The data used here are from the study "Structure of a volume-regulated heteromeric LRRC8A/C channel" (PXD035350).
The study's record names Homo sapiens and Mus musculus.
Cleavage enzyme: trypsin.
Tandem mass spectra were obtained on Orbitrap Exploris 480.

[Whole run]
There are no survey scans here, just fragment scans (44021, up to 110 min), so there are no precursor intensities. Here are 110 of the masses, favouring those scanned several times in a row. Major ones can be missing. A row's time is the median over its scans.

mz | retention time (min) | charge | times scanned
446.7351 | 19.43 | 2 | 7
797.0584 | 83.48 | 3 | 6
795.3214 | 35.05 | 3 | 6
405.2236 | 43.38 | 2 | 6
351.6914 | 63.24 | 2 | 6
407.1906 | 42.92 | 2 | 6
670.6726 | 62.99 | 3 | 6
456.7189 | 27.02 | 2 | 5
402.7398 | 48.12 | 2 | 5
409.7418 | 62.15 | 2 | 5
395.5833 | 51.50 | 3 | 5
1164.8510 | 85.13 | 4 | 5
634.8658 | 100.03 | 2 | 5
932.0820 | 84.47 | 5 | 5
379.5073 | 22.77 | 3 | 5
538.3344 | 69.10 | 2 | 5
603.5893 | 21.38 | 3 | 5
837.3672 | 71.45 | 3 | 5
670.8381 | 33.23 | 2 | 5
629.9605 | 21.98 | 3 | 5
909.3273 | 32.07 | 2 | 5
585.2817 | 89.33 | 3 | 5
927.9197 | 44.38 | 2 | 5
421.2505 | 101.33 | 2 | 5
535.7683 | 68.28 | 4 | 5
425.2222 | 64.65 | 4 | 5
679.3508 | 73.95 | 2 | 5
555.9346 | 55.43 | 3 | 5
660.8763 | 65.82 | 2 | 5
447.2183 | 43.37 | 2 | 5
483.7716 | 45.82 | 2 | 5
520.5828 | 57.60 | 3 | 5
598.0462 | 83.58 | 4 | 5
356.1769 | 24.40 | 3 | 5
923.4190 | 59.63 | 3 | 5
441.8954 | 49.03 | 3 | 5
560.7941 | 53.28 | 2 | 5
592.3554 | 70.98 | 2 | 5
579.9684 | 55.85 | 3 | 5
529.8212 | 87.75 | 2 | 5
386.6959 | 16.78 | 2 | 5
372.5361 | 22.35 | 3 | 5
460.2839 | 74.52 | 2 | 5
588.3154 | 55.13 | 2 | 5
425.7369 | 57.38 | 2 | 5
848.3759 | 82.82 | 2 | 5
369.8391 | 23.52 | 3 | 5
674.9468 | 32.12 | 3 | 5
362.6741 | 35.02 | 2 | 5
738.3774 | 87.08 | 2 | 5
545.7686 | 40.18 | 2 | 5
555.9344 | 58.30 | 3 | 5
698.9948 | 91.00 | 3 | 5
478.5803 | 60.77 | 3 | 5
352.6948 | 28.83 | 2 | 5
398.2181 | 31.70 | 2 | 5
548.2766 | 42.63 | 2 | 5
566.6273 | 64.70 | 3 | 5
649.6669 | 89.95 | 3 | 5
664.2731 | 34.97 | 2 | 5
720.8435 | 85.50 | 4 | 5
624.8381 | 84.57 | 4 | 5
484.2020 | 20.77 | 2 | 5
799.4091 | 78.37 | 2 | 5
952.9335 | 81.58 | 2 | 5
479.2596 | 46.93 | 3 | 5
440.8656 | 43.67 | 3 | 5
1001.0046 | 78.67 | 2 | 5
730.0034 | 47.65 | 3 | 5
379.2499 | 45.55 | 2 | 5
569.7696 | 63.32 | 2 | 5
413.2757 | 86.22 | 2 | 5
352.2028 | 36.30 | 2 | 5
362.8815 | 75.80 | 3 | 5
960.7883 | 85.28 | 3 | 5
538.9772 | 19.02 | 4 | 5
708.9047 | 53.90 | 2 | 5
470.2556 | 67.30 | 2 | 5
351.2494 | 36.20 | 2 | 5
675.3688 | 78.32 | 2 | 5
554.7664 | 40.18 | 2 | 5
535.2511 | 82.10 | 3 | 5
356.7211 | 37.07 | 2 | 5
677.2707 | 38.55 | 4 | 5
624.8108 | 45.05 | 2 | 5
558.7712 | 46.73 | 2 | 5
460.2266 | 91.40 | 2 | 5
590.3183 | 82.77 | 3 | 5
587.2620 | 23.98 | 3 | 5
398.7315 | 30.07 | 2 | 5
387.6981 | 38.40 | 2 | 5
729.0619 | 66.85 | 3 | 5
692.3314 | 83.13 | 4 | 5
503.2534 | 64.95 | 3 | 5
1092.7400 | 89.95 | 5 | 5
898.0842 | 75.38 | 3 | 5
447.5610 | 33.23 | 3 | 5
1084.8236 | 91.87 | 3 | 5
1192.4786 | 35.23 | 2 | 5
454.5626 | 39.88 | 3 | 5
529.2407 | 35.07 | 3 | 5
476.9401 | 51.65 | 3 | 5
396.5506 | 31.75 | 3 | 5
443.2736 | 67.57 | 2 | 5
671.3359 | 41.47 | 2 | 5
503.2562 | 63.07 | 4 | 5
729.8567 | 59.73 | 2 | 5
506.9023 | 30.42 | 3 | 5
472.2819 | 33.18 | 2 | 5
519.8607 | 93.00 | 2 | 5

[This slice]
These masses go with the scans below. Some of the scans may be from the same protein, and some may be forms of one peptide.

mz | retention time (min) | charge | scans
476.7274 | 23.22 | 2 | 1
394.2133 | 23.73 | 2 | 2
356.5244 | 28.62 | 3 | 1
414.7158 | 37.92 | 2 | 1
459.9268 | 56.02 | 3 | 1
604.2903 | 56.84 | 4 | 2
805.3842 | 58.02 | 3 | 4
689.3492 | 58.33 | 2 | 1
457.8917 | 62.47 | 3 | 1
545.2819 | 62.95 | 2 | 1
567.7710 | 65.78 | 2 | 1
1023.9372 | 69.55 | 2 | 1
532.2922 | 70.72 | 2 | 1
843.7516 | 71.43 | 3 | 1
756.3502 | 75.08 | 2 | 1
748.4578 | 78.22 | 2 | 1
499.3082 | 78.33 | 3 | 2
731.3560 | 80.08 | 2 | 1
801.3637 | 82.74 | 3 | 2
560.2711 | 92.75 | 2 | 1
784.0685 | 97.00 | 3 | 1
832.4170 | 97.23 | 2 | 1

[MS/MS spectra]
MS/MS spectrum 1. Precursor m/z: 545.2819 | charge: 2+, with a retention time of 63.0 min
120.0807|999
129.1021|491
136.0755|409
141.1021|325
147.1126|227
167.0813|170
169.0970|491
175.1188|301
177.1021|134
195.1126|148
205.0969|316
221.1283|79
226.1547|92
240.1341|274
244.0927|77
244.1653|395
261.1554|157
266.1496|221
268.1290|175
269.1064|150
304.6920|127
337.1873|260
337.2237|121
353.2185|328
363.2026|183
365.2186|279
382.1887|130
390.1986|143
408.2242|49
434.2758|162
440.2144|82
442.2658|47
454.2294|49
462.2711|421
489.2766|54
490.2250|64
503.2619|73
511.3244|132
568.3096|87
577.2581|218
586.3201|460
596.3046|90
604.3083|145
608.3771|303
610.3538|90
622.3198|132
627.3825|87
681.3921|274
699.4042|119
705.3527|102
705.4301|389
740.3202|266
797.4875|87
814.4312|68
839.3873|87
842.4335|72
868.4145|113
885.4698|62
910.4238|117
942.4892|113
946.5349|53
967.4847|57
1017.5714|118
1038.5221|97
Candidates:
  FGADLPVEGGK (99%)
Source protein: Midasin (MDN1, Q9NU22)
What each peak is: 120.0807 (immonium F), 129.1021 (y1-H2O), 147.1126 (y1), 177.1021 (a2), 205.0969 (b2), 244.0927 (internal-GAD), 261.1554 (y3), 390.1986 (y4), 440.2144 (internal-PVEGG), 568.3096 (y6-H2O), 586.3201 (y6), 681.3921 (y7-H2O), 699.4042 (y7), 814.4312 (y8), 868.4145 (b9-H2O), 885.4698 (y9), 942.4892 (y10)

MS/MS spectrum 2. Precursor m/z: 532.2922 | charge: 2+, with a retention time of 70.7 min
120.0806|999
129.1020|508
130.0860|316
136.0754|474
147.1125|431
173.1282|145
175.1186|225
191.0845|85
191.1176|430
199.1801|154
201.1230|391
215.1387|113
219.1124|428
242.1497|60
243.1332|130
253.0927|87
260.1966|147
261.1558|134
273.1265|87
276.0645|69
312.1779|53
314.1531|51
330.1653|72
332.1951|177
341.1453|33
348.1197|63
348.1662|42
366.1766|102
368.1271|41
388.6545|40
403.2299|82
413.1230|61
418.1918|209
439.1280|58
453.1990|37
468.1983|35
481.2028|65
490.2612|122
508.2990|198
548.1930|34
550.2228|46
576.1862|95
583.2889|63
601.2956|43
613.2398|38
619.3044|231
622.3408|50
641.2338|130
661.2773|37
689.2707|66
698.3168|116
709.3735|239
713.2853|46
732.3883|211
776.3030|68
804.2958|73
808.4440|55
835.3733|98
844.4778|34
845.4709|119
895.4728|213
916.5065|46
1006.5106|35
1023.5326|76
Candidates:
  FALLESAANK (99%)
Source protein: Midasin (MDN1, Q9NU22)
What each peak is: 120.0806 (immonium F), 129.1020 (y1-H2O), 130.0860 (y1-NH3), 147.1125 (y1), 191.1176 (a2), 215.1387 (internal-LE-CO), 219.1124 (b2), 243.1332 (internal-LE), 261.1558 (y2), 330.1653 (internal-LES), 332.1951 (b3), 403.2299 (y4), 490.2612 (y5), 601.2956 (y6-H2O), 619.3044 (y6), 732.3883 (b7), 845.4709 (y8), 916.5065 (y9)

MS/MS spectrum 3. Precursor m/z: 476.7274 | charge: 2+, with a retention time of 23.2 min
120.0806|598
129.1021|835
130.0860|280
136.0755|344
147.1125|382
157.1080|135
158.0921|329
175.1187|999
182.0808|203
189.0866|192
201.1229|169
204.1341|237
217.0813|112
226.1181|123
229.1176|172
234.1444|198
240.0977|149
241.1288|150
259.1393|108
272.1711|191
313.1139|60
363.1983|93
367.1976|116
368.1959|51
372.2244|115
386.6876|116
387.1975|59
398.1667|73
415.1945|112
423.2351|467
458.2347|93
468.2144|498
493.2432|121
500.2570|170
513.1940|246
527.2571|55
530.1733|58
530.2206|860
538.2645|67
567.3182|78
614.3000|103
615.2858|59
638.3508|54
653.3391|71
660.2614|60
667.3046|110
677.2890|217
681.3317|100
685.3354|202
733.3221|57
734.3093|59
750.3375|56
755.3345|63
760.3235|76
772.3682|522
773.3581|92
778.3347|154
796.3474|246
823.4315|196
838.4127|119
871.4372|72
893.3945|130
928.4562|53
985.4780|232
Candidates:
  REEDFTR (99%)
Source protein: T-complex protein 1 subunit gamma (CCT3, P49368)
What each peak is: 120.0806 (immonium F), 157.1080 (y1-H2O), 158.0921 (y1-NH3), 175.1187 (y1), 259.1393 (y2-NH3), 387.1975 (a3), 398.1667 (b3-NH3), 415.1945 (b3), 423.2351 (y3), 468.2144 (precursor-NH3++), 513.1940 (b4-NH3), 530.2206 (b4), 538.2645 (y4), 660.2614 (b5-NH3), 667.3046 (y5), 677.2890 (b5), 750.3375 (a6), 760.3235 (b6-H2O), 778.3347 (b6), 796.3474 (y6)

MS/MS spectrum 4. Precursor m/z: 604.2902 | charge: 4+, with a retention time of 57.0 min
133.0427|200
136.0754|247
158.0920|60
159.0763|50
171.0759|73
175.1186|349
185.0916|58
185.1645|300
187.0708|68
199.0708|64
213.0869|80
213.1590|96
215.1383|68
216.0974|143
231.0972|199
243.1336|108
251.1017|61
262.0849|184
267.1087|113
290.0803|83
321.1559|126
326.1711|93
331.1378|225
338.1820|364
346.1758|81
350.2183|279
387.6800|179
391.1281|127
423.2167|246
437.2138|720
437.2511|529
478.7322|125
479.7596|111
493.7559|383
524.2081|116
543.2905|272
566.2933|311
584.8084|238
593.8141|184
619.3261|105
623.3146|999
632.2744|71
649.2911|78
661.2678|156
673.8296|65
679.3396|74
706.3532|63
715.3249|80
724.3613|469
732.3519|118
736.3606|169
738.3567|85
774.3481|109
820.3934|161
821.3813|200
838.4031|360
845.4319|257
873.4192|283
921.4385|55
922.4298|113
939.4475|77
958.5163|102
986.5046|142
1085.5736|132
Candidates:
  VLHEAEGHIVTC[Carbamidomethyl]ETNTGEVYR (99%)
Source protein: Small nuclear ribonucleoprotein Sm D3 (SNRPD3, P62318)
What each peak is: 133.0427 (immonium C(cam)), 136.0754 (immonium Y), 158.0920 (y1-NH3), 159.0763 (internal-TG), 175.1186 (y1), 185.1645 (a2), 187.0708 (internal-EG), 213.0869 (internal-ET-H2O), 213.1590 (b2), 216.0974 (internal-TN), 231.0972 (internal-ET), 262.0849 (internal-TC[Carbamidomethyl]), 267.1087 (internal-HE), 290.0803 (internal-C[Carbamidomethyl]E), 321.1559 (y2-NH3), 338.1820 (y2), 350.2183 (b3), 391.1281 (internal-TC[Carbamidomethyl]E), 437.2138 (b8++), 437.2511 (y3), 493.7559 (b9++), 543.2905 (b10++), 566.2933 (y4), 584.8084 (b11-H2O++), 593.8141 (b11++), 623.3146 (y5), 673.8296 (b12++), 679.3396 (b6), 706.3532 (y6-H2O), 724.3613 (y6), 736.3606 (b7), 738.3567 (b13++), 820.3934 (y7-H2O), 821.3813 (y7-NH3), 838.4031 (y7), 873.4192 (b8), 921.4385 (y8-H2O), 922.4298 (y8-NH3), 939.4475 (y8), 958.5163 (a9), 986.5046 (b9), 1085.5736 (b10)

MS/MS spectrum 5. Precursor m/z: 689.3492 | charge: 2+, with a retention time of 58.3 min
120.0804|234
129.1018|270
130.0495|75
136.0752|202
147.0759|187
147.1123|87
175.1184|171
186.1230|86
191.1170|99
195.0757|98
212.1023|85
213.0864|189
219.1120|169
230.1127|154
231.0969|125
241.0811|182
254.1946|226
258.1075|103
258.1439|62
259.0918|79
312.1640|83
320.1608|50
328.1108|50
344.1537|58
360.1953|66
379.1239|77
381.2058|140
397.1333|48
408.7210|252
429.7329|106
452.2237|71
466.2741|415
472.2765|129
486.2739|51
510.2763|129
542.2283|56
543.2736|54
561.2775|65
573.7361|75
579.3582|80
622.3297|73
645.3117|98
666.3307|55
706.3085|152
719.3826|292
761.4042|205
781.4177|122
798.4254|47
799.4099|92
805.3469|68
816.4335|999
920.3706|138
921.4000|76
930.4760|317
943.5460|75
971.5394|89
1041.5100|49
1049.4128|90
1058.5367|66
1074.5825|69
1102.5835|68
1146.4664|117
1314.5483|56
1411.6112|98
Candidates:
  FATQNPPGLYGGR (99%)
Source protein: Midasin (MDN1, Q9NU22)
What each peak is: 120.0804 (immonium F), 136.0752 (immonium Y), 175.1184 (y1), 191.1170 (a2), 219.1120 (b2), 320.1608 (b3), 344.1537 (internal-TQN), 360.1953 (y7++), 408.7210 (y8++), 452.2237 (y4), 622.3297 (y6), 719.3826 (y7), 799.4099 (y8-NH3), 816.4335 (y8), 930.4760 (y9), 1041.5100 (y10-NH3), 1058.5367 (y10)

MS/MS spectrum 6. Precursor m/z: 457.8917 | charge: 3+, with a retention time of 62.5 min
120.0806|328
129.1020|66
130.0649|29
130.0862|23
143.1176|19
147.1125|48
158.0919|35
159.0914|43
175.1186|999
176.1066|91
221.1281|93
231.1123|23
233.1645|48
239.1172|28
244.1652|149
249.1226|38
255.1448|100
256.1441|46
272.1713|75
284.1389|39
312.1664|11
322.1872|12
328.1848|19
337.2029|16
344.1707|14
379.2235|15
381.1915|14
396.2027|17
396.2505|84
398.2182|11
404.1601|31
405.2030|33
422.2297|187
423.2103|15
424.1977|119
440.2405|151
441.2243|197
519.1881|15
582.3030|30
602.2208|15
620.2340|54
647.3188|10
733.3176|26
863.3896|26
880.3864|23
Candidates:
  FTFITDC[Carbamidomethyl]KDPK (90%)
Source protein: T-complex protein 1 subunit gamma (CCT3, P49368)
What each peak is: 120.0806 (immonium F), 129.1020 (y1-H2O), 130.0862 (y1-NH3), 147.1125 (y1), 221.1281 (a2), 231.1123 (b2-H2O), 244.1652 (y2), 249.1226 (b2), 404.1601 (internal-DC[Carbamidomethyl]K), 519.1881 (internal-DC[Carbamidomethyl]KD), 647.3188 (y5), 863.3896 (y7)

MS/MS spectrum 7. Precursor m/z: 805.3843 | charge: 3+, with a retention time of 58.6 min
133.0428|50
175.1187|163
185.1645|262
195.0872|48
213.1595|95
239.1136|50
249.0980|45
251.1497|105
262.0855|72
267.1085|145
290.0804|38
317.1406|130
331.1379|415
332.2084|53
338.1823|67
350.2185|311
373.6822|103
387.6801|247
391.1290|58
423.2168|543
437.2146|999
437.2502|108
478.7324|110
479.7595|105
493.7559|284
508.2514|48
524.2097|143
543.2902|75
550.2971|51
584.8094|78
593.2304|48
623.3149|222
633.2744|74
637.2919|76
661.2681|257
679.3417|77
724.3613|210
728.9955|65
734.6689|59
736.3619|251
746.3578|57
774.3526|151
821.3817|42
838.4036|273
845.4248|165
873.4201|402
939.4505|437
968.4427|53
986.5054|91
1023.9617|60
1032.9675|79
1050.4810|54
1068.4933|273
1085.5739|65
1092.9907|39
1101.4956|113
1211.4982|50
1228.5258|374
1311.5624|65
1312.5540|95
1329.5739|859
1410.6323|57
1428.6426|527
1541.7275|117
The same neutral mass as scan 4, at another charge, but 2 min later. Recurring here: that scan's b10++, y1, y2, y3, y5, y6, y7 and y8.
Candidates:
  VLHEAEGHIVTC[Carbamidomethyl]ETNTGEVYR (99%)
Source protein: Small nuclear ribonucleoprotein Sm D3 (SNRPD3, P62318)
What each peak is: 133.0428 (immonium C(cam)), 175.1187 (y1), 185.1645 (a2), 195.0872 (internal-GH), 213.1595 (b2), 239.1136 (internal-HE-CO), 249.0980 (internal-HE-H2O), 251.1497 (internal-LH), 262.0855 (internal-TC[Carbamidomethyl]), 267.1085 (internal-HE), 290.0804 (internal-C[Carbamidomethyl]E), 332.2084 (b3-H2O), 338.1823 (y2), 350.2185 (b3), 391.1290 (internal-TC[Carbamidomethyl]E), 437.2146 (b8++), 437.2502 (y3), 493.7559 (b9++), 543.2902 (b10++), 550.2971 (b5), 584.8094 (b11-H2O++), 623.3149 (y5), 679.3417 (b6), 724.3613 (y6), 734.6689 (y19+++), 736.3619 (b7), 821.3817 (y7-NH3), 838.4036 (y7), 845.4248 (a8), 873.4201 (b8), 939.4505 (y8), 968.4427 (y17++), 986.5054 (b9), 1023.9617 (y18-H2O++), 1032.9675 (y18++), 1050.4810 (y9-H2O), 1068.4933 (y9), 1085.5739 (b10), 1092.9907 (y19-NH3++), 1101.4956 (y19++), 1211.4982 (y10-NH3), 1228.5258 (y10), 1311.5624 (y11-H2O), 1312.5540 (y11-NH3), 1329.5739 (y11), 1410.6323 (y12-H2O), 1428.6426 (y12), 1541.7275 (y13)

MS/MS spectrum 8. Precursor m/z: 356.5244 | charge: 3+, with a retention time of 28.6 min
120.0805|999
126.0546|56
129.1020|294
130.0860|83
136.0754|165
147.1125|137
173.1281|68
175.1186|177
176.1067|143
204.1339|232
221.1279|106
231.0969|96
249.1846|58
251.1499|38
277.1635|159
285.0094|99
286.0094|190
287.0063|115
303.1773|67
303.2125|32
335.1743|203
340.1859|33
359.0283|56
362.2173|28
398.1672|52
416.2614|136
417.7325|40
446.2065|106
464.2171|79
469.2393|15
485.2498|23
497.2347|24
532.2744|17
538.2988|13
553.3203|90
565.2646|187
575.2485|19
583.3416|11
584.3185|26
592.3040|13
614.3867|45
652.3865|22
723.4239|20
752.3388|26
Candidates:
  QSEAVHLQR (99%)
Source protein: Midasin (MDN1, Q9NU22)
What each peak is: 175.1186 (y1), 277.1635 (y4++), 303.1773 (y2), 362.2173 (y6++), 398.1672 (b4-H2O), 416.2614 (y3), 417.7325 (y7-H2O++), 497.2347 (b5-H2O), 553.3203 (y4), 652.3865 (y5), 723.4239 (y6)

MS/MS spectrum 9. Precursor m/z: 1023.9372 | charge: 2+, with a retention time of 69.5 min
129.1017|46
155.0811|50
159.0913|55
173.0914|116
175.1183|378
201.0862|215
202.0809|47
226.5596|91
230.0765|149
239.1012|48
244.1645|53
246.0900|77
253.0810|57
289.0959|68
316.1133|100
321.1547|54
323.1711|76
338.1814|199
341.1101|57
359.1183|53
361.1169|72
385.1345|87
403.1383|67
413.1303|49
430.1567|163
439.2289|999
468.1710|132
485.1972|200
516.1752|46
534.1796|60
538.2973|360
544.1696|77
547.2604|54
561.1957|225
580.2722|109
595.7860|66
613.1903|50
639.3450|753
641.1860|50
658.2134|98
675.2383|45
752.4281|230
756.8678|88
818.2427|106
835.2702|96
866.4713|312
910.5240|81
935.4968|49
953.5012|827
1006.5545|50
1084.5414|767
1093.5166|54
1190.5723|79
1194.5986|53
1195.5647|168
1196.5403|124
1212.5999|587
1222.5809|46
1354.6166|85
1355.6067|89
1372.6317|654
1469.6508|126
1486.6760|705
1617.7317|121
Candidates:
  AEDNMNC[Carbamidomethyl]QMSNITVTYR (99%)
Source protein: Small nuclear ribonucleoprotein Sm D3 (SNRPD3, P62318)
What each peak is: 173.0914 (a2), 175.1183 (y1), 201.0862 (b2), 202.0809 (internal-SN), 230.0765 (internal-DN), 246.0900 (internal-NM), 289.0959 (internal-C[Carbamidomethyl]Q), 316.1133 (b3), 321.1547 (y2-NH3), 338.1814 (y2), 341.1101 (internal-EDN-H2O), 359.1183 (internal-EDN), 361.1169 (internal-DNM), 403.1383 (internal-NC[Carbamidomethyl]Q), 413.1303 (b4-NH3), 430.1567 (b4), 439.2289 (y3), 534.1796 (internal-MNC[Carbamidomethyl]Q), 538.2973 (y4), 544.1696 (b5-NH3), 561.1957 (b5), 639.3450 (y5), 658.2134 (b6-NH3), 675.2383 (b6), 752.4281 (y6), 818.2427 (b7-NH3), 835.2702 (b7), 866.4713 (y7), 935.4968 (y8-H2O), 953.5012 (y8), 1084.5414 (y9), 1194.5986 (y10-H2O), 1195.5647 (y10-NH3), 1212.5999 (y10), 1354.6166 (y11-H2O), 1355.6067 (y11-NH3), 1372.6317 (y11), 1469.6508 (y12-NH3), 1486.6760 (y12)

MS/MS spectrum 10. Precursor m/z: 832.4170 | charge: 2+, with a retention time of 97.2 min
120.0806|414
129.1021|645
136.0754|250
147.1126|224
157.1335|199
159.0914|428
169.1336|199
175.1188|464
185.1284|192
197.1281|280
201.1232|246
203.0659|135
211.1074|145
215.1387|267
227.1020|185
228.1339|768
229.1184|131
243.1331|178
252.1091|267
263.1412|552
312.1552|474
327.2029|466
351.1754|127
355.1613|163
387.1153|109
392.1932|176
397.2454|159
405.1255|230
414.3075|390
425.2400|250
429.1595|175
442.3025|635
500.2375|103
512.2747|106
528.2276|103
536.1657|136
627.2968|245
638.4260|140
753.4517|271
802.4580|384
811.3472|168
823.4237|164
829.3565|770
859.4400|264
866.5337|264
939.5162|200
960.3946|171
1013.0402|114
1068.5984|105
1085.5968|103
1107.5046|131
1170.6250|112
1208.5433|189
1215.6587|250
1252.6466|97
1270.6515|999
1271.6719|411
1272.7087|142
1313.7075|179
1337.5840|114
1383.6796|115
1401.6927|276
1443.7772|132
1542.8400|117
Candidates:
  KISIPVDISDSDMML (99%)
Source protein: T-complex protein 1 subunit gamma (CCT3, P49368)
What each peak is: 263.1412 (y2), 312.1552 (internal-PVD), 397.2454 (internal-SIPV), 405.1255 (internal-SDSD), 414.3075 (a4), 425.2400 (internal-IPVD), 442.3025 (b4), 512.2747 (internal-PVDIS), 627.2968 (internal-PVDISD), 638.4260 (b6), 753.4517 (b7), 866.5337 (b8), 1068.5984 (b10), 1252.6466 (b12-H2O), 1270.6515 (b12), 1383.6796 (b13-H2O), 1401.6927 (b13)

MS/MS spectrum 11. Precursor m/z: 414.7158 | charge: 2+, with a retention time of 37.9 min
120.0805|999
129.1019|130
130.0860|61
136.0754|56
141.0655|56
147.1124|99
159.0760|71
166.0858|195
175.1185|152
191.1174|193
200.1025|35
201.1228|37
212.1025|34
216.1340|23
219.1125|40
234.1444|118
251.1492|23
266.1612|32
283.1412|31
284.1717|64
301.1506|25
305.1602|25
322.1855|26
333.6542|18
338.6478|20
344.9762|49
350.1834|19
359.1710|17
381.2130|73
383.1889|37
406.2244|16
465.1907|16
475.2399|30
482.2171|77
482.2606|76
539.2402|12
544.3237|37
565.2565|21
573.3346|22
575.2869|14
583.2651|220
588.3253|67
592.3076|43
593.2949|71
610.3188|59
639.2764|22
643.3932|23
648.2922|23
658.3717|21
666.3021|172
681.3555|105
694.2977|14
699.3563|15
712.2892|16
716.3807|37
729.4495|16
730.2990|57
Candidates:
  FAQTFSK (99%)
Source protein: Midasin (MDN1, Q9NU22)
What each peak is: 120.0805 (immonium F), 129.1019 (y1-H2O), 130.0860 (y1-NH3), 147.1124 (y1), 191.1174 (a2), 200.1025 (internal-AQ), 216.1340 (y2-H2O), 219.1125 (b2), 234.1444 (y2), 283.1412 (internal-AQT-H2O), 301.1506 (internal-AQT), 381.2130 (y3), 482.2606 (y4), 592.3076 (y5-H2O), 593.2949 (y5-NH3), 610.3188 (y5), 681.3555 (y6)

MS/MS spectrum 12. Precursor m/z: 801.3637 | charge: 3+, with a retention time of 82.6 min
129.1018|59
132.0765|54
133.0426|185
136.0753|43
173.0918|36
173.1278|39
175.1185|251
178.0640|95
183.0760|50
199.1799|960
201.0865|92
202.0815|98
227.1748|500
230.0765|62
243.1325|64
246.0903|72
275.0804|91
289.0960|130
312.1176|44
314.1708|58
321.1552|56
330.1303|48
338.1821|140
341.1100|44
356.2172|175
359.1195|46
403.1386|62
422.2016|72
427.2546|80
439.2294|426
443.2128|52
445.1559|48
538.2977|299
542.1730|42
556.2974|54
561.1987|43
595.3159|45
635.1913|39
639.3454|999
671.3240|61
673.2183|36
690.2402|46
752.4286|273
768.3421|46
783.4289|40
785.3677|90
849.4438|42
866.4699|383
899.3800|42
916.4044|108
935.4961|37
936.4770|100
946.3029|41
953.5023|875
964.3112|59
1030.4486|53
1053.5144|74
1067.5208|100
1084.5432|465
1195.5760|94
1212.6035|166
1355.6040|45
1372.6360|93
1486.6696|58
Against scan 9, this peptide measures about 355.21 Da heavier. The peaks in common include scan 9's y5, y6, y7, y8, y9, y10, y11 and y12. Shifted by that mass: that scan's b2 to 556.2974 (b5 here), b3 to 671.3240 (b6 here), b4 to 785.3677 (b7 here), b5 to 916.4044 (b8 here), b6 to 1030.4486 (b9 here).
Candidates:
  LIEAEDNMNC[Carbamidomethyl]QMSNITVTYR (99%)
Source protein: Small nuclear ribonucleoprotein Sm D3 (SNRPD3, P62318)
What each peak is: 133.0426 (immonium C(cam)), 136.0753 (immonium Y), 173.0918 (internal-EA-CO), 175.1185 (y1), 183.0760 (internal-EA-H2O), 199.1799 (a2), 201.0865 (internal-EA), 202.0815 (internal-SN), 227.1748 (b2), 230.0765 (internal-DN), 243.1325 (internal-IE), 246.0903 (internal-NM), 275.0804 (internal-NC[Carbamidomethyl]), 289.0960 (internal-C[Carbamidomethyl]Q), 312.1176 (internal-EAE-H2O), 314.1708 (internal-IEA), 321.1552 (y2-NH3), 330.1303 (internal-EAE), 338.1821 (y2), 341.1100 (internal-EDN-H2O), 356.2172 (b3), 359.1195 (internal-EDN), 403.1386 (internal-NC[Carbamidomethyl]Q), 422.2016 (y3-NH3), 427.2546 (b4), 439.2294 (y3), 443.2128 (internal-IEAE), 445.1559 (internal-EAED), 538.2977 (y4), 556.2974 (b5), 639.3454 (y5), 671.3240 (b6), 752.4286 (y6), 768.3421 (b7-NH3), 785.3677 (b7), 849.4438 (y7-NH3), 866.4699 (y7), 899.3800 (b8-NH3), 916.4044 (b8), 935.4961 (y8-H2O), 936.4770 (y8-NH3), 953.5023 (y8), 1030.4486 (b9), 1067.5208 (y9-NH3), 1084.5432 (y9), 1195.5760 (y10-NH3), 1212.6035 (y10), 1355.6040 (y11-NH3), 1372.6360 (y11), 1486.6696 (y12)

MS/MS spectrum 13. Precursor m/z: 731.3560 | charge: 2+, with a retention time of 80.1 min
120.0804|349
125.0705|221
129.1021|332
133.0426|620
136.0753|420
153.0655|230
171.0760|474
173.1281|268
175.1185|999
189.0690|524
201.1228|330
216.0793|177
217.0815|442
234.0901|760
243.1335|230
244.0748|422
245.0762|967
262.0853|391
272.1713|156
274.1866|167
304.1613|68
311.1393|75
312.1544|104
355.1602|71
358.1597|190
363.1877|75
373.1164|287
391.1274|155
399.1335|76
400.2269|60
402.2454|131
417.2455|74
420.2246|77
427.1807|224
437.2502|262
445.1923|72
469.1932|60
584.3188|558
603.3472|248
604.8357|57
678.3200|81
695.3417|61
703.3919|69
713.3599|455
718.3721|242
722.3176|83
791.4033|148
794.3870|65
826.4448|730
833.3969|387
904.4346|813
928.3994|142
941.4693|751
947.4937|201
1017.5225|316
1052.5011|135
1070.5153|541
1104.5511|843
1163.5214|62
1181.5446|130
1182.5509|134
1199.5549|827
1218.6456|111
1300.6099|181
Candidates:
  DEISLADDSVLER (99%)
Source protein: Midasin (MDN1, Q9NU22)
What each peak is: 175.1185 (y1), 217.0815 (a2), 245.0762 (b2), 304.1613 (y2), 358.1597 (b3), 417.2455 (y3), 427.1807 (b4-H2O), 445.1923 (b4), 603.3472 (y5), 718.3721 (y6), 833.3969 (y7), 904.4346 (y8), 1017.5225 (y9), 1104.5511 (y10)

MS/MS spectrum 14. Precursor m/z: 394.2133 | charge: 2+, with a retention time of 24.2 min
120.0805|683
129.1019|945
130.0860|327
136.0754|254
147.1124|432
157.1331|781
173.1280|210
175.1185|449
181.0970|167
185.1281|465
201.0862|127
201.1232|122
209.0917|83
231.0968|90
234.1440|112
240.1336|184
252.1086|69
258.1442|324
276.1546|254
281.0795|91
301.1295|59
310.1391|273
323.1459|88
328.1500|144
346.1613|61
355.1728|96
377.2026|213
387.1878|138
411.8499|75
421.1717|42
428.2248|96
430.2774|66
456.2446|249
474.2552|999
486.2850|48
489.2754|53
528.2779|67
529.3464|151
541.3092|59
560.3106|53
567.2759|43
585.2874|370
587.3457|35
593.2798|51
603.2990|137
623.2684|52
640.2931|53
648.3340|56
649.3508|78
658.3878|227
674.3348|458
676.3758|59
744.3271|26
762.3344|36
Candidates:
  LAEPTEK (99%)
Source protein: Midasin (MDN1, Q9NU22)
What each peak is: 129.1019 (y1-H2O), 130.0860 (y1-NH3), 147.1124 (y1), 157.1331 (a2), 185.1281 (b2), 201.0862 (internal-AE), 231.0968 (internal-TE), 258.1442 (y2-H2O), 276.1546 (y2), 310.1391 (internal-EPT-H2O), 328.1500 (internal-EPT), 377.2026 (y3), 456.2446 (y4-H2O), 474.2552 (y4), 585.2874 (y5-H2O), 603.2990 (y5), 674.3348 (y6)

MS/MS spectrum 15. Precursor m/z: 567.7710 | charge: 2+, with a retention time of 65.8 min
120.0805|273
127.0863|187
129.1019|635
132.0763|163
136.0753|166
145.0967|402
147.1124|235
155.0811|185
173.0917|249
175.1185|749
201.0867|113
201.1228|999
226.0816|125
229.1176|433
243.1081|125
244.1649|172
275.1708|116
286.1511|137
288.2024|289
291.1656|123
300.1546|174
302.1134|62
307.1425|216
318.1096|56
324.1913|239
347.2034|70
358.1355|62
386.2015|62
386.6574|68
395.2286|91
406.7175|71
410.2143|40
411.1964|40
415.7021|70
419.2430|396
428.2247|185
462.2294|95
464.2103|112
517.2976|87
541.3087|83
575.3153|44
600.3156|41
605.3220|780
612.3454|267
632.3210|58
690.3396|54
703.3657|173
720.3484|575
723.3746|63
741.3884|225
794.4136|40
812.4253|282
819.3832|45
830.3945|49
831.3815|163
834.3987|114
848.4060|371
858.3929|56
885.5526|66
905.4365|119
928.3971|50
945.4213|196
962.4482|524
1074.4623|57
Candidates:
  ATNQDWMLR (99%)
Source protein: Midasin (MDN1, Q9NU22)
What each peak is: 145.0967 (a2), 155.0811 (b2-H2O), 173.0917 (b2), 175.1185 (y1), 288.2024 (y2), 358.1355 (internal-NQD), 415.7021 (y6-H2O++), 419.2430 (y3), 605.3220 (y4), 720.3484 (y5), 830.3945 (y6-H2O), 831.3815 (y6-NH3), 848.4060 (y6), 945.4213 (y7-NH3), 962.4482 (y7)

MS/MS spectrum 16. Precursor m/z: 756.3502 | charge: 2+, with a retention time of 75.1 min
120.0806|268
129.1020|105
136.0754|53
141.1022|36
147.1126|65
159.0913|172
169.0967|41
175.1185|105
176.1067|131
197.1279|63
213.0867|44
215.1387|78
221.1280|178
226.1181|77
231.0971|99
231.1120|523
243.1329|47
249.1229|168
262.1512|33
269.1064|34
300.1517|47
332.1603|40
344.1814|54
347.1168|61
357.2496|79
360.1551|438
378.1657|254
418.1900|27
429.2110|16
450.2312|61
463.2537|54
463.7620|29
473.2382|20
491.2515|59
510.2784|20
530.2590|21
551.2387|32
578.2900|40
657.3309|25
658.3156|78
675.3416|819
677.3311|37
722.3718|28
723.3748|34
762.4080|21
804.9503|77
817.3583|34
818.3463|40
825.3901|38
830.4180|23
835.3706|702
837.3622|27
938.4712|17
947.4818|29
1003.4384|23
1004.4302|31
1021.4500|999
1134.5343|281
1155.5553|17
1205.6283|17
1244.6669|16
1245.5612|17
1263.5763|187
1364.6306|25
Candidates:
  FTEIWC[Carbamidomethyl]PQSTSR (99%)
Source protein: Midasin (MDN1, Q9NU22)
What each peak is: 120.0806 (immonium F), 159.0913 (immonium W), 175.1185 (y1), 213.0867 (internal-TE-H2O), 215.1387 (internal-EI-CO), 221.1280 (a2), 226.1181 (internal-PQ), 231.0971 (internal-TE), 231.1120 (b2-H2O), 243.1329 (internal-EI), 249.1229 (b2), 262.1512 (y2), 344.1814 (internal-TEI), 347.1168 (internal-WC[Carbamidomethyl]), 360.1551 (b3-H2O), 378.1657 (b3), 418.1900 (y7++), 429.2110 (internal-EIW), 450.2312 (y4), 463.2537 (a4), 473.2382 (b4-H2O), 491.2515 (b4), 530.2590 (internal-TEIW), 578.2900 (y5), 657.3309 (y6-H2O), 658.3156 (y6-NH3), 675.3416 (y6), 677.3311 (b5), 817.3583 (y7-H2O), 818.3463 (y7-NH3), 835.3706 (y7), 837.3622 (b6), 1003.4384 (y8-H2O), 1004.4302 (y8-NH3), 1021.4500 (y8), 1134.5343 (y9), 1245.5612 (y10-H2O), 1263.5763 (y10), 1364.6306 (y11)

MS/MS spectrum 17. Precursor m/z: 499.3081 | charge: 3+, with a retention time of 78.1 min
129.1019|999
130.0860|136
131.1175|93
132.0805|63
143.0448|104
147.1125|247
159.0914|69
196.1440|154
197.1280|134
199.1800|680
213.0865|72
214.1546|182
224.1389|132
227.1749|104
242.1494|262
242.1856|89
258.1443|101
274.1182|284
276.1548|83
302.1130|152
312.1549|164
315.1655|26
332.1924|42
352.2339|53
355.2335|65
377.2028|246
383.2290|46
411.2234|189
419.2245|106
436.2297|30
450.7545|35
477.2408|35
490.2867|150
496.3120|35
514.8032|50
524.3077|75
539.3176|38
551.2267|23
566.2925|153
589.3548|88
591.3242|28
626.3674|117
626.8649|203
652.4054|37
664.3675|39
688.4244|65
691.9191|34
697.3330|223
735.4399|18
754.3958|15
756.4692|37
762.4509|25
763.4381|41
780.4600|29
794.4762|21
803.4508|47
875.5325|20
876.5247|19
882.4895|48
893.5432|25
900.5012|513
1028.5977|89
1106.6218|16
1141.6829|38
Candidates:
  IIQLKPDVVITEK (99%)
Source protein: T-complex protein 1 subunit gamma (CCT3, P49368)
What each peak is: 129.1019 (y1-H2O), 130.0860 (y1-NH3), 147.1125 (y1), 199.1800 (a2), 213.0865 (internal-PD), 214.1546 (internal-IQ-CO), 227.1749 (b2), 242.1494 (internal-IQ), 242.1856 (internal-LK), 258.1443 (y2-H2O), 276.1548 (y2), 312.1549 (internal-PDV), 355.2335 (b3), 377.2028 (y3), 411.2234 (internal-PDVV), 450.7545 (y8++), 490.2867 (y4), 514.8032 (y9++), 524.3077 (internal-PDVVI), 589.3548 (y5), 626.3674 (y11-H2O++), 626.8649 (y11-NH3++), 688.4244 (y6), 691.9191 (y12++), 803.4508 (y7), 882.4895 (y8-H2O), 900.5012 (y8), 1028.5977 (y9), 1141.6829 (y10)

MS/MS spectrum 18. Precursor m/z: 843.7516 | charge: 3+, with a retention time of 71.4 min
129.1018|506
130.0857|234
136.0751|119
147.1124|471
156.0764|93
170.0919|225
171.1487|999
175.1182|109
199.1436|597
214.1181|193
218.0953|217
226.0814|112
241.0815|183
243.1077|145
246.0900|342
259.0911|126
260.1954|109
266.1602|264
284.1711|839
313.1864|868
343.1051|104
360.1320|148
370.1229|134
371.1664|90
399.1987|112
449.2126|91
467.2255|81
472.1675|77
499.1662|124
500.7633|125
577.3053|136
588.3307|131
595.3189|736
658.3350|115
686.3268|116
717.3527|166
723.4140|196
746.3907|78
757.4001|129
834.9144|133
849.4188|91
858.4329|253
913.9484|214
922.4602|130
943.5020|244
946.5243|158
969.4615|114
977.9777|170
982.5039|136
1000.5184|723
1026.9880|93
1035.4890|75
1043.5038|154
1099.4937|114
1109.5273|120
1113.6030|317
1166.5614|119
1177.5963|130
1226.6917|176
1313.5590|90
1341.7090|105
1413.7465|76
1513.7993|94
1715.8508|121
Candidates:
  VVNMNQQSDTADLLGGYKPVDHK (99%)
Source protein: Midasin (MDN1, Q9NU22)
What each peak is: 129.1018 (y1-H2O), 130.0857 (y1-NH3), 136.0751 (immonium Y), 147.1124 (y1), 171.1487 (a2), 199.1436 (b2), 214.1181 (internal-VN), 218.0953 (internal-NM-CO), 243.1077 (internal-NQ), 246.0900 (internal-NM), 266.1602 (y2-H2O), 284.1711 (y2), 313.1864 (b3), 360.1320 (internal-NMN), 371.1664 (internal-NQQ), 399.1987 (y3), 449.2126 (internal-PVDH), 500.7633 (y9++), 577.3053 (y5-H2O), 595.3189 (y5), 658.3350 (a6), 686.3268 (b6), 723.4140 (y6), 757.4001 (y14++), 849.4188 (y16-H2O++), 858.4329 (y16++), 913.9484 (y17-NH3++), 922.4602 (y17++), 943.5020 (y8), 977.9777 (y18-NH3++), 982.5039 (y9-H2O), 1000.5184 (y9), 1043.5038 (y19++), 1113.6030 (y10), 1226.6917 (y11), 1341.7090 (y12), 1513.7993 (y14), 1715.8508 (y16)

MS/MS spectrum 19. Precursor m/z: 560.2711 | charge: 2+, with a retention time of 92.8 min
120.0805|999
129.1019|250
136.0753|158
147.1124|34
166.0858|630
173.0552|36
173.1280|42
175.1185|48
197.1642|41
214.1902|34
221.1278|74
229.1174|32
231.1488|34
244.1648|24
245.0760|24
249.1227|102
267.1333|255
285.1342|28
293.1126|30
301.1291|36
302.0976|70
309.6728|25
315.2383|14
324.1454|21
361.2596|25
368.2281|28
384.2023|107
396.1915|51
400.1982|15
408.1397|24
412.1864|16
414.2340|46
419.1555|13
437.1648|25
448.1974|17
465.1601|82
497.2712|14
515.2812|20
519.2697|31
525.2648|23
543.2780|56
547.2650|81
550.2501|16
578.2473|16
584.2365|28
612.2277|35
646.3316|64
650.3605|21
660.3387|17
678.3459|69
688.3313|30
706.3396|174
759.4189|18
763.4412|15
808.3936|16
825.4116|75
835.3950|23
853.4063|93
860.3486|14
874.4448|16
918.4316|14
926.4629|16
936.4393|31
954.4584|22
Candidates:
  KIGDEYFTF (99%)
Source protein: T-complex protein 1 subunit gamma (CCT3, P49368)
What each peak is: 120.0805 (immonium F), 136.0753 (immonium Y), 166.0858 (y1), 173.0552 (internal-GD), 214.1902 (a2), 245.0760 (internal-DE), 249.1227 (y2-H2O), 267.1333 (y2), 293.1126 (internal-EY), 302.0976 (internal-GDE), 396.1915 (y3-H2O), 408.1397 (internal-DEY), 412.1864 (internal-YFT), 414.2340 (b4), 465.1601 (internal-GDEY), 515.2812 (a5), 525.2648 (b5-H2O), 543.2780 (b5), 678.3459 (a6), 688.3313 (b6-H2O), 706.3396 (b6), 825.4116 (a7), 835.3950 (b7-H2O), 853.4063 (b7), 860.3486 (y7-H2O), 926.4629 (a8), 936.4393 (b8-H2O), 954.4584 (b8)

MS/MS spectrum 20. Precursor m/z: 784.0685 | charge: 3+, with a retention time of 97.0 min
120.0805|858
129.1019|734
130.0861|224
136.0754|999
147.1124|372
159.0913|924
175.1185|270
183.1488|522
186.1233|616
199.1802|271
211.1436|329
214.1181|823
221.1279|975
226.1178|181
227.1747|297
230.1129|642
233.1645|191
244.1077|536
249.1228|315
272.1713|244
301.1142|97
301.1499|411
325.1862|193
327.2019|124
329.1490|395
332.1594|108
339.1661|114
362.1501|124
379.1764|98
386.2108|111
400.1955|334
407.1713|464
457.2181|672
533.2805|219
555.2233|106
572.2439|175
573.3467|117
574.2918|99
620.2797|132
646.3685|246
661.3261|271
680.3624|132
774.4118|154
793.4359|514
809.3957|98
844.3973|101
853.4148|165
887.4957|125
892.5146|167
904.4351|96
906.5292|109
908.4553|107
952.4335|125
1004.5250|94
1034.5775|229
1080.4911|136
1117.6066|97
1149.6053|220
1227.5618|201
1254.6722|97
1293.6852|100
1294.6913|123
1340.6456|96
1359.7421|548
Candidates:
  TQAVLDQSDVYTHVLSAFVEK (90%)
Source protein: Regulator of MON1-CCZ1 complex (RMC1, Q96DM3)
What each peak is: 120.0805 (immonium F), 129.1019 (y1-H2O), 130.0861 (y1-NH3), 136.0754 (immonium Y), 147.1124 (y1), 230.1129 (b2), 301.1499 (b3), 680.3624 (y6), 793.4359 (y7), 853.4148 (y15-NH3++), 892.5146 (y8), 1293.6852 (y11), 1294.6913 (y11 M+1)

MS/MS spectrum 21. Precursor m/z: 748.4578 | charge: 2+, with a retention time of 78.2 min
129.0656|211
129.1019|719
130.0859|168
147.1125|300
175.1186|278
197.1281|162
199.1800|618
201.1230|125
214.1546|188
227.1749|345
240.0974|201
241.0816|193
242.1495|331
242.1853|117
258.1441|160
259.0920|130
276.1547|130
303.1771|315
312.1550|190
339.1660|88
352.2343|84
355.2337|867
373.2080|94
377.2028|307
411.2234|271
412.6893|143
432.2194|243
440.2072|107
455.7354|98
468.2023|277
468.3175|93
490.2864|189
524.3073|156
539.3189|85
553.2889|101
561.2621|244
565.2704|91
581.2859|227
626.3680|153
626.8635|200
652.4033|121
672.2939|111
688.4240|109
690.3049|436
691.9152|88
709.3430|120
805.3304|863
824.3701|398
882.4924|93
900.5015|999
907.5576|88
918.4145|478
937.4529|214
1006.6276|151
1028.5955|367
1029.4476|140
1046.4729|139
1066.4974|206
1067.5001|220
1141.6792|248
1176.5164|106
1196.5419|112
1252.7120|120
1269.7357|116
Same neutral mass as scan 17, in a different charge state and at about the same time. Shared peaks include that scan's y2, y3, y4, y6, y8, y9, y10 and y12++.
Candidates:
  IIQLKPDVVITEK (99%)
Source protein: T-complex protein 1 subunit gamma (CCT3, P49368)
What each peak is: 129.1019 (y1-H2O), 130.0859 (y1-NH3), 147.1125 (y1), 199.1800 (a2), 227.1749 (b2), 258.1441 (y2-H2O), 276.1547 (y2), 312.1550 (internal-PDV), 355.2337 (b3), 377.2028 (y3), 411.2234 (internal-PDVV), 468.3175 (b4), 490.2864 (y4), 524.3073 (internal-PDVVI), 626.3680 (y11-H2O++), 626.8635 (y11-NH3++), 688.4240 (y6), 691.9152 (y12++), 882.4924 (y8-H2O), 900.5015 (y8), 907.5576 (b8), 1006.6276 (b9), 1028.5955 (y9), 1141.6792 (y10), 1252.7120 (y11-NH3), 1269.7357 (y11)

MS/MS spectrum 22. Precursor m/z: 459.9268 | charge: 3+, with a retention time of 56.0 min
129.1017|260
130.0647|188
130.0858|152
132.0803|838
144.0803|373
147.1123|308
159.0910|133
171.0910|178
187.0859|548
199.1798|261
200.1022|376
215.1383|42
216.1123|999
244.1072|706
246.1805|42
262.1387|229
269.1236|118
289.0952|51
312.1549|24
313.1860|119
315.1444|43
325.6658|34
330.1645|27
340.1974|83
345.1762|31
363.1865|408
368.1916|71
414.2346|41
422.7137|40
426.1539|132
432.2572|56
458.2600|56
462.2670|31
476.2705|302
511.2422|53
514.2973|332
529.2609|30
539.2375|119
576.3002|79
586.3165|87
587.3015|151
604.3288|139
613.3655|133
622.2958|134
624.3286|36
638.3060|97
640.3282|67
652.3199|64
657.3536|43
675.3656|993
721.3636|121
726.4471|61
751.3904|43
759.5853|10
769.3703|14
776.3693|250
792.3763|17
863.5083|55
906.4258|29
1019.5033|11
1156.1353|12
Candidates:
  LIC[Carbamidomethyl]QHIVPGNVK (99%)
Source protein: Midasin (MDN1, Q9NU22)
What each peak is: 129.1017 (y1-H2O), 130.0858 (y1-NH3), 147.1123 (y1), 199.1798 (a2), 246.1805 (y2), 432.2572 (y8++), 514.2973 (y5), 576.3002 (y10++), 613.3655 (y6), 624.3286 (y11-NH3++), 652.3199 (b5), 726.4471 (y7), 863.5083 (y8)
Likely co-fragmented peptide: GWAQLTDK [z=2] - 244.1072 (b2), 262.1387 (y2), 315.1444 (b3), 363.1865 (y3), 476.2705 (y4), 604.3288 (y5), 675.3656 (y6)

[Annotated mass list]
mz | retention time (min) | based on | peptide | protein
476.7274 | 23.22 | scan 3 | REEDFTR | CCT3
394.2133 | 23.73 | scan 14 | LAEPTEK | MDN1
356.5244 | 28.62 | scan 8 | QSEAVHLQR | MDN1
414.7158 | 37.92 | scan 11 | FAQTFSK | MDN1
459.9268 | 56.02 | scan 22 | LIC[Carbamidomethyl]QHIVPGNVK | MDN1
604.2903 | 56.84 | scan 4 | VLHEAEGHIVTC[Carbamidomethyl]ETNTGEVYR | SNRPD3
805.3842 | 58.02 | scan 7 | VLHEAEGHIVTC[Carbamidomethyl]ETNTGEVYR | SNRPD3
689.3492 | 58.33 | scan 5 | FATQNPPGLYGGR | MDN1
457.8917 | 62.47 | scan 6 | FTFITDC[Carbamidomethyl]KDPK | CCT3
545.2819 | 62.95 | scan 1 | FGADLPVEGGK | MDN1
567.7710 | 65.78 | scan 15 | ATNQDWMLR | MDN1
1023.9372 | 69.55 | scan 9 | AEDNMNC[Carbamidomethyl]QMSNITVTYR | SNRPD3
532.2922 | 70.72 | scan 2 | FALLESAANK | MDN1
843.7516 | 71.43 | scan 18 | VVNMNQQSDTADLLGGYKPVDHK | MDN1
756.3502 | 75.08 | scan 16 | FTEIWC[Carbamidomethyl]PQSTSR | MDN1
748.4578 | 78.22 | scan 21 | IIQLKPDVVITEK | CCT3
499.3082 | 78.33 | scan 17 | IIQLKPDVVITEK | CCT3
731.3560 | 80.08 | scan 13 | DEISLADDSVLER | MDN1
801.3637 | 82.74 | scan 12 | LIEAEDNMNC[Carbamidomethyl]QMSNITVTYR | SNRPD3
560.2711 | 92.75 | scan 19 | KIGDEYFTF | CCT3
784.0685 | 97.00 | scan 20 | TQAVLDQSDVYTHVLSAFVEK | RMC1
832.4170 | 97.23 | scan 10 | KISIPVDISDSDMML | CCT3

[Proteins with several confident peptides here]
- Scans 1, 2, 5, 8, 11, 13, 14, 15, 16, 18 and 22: 11 peptides of Midasin (MDN1, Q9NU22). These scans cover residues 637-645, 700-722, 736-742, 1009-1020, 1192-1204, 1284-1290, 1468-1480, 1540-1551, 1789-1799, 2527-2535 and 2624-2633 of its 5596 residues.
- Scans 3, 6, 10, 17, 19 and 21: 5 peptides of T-complex protein 1 subunit gamma (CCT3, P49368). These scans cover residues 139-153, 260-266, 282-294 and 354-370 of its 545 residues.
- Scans 4, 7, 9 and 12: 3 peptides of Small nuclear ribonucleoprotein Sm D3 (SNRPD3, P62318). These scans cover residues 9-29 and 32-51 of its 126 residues.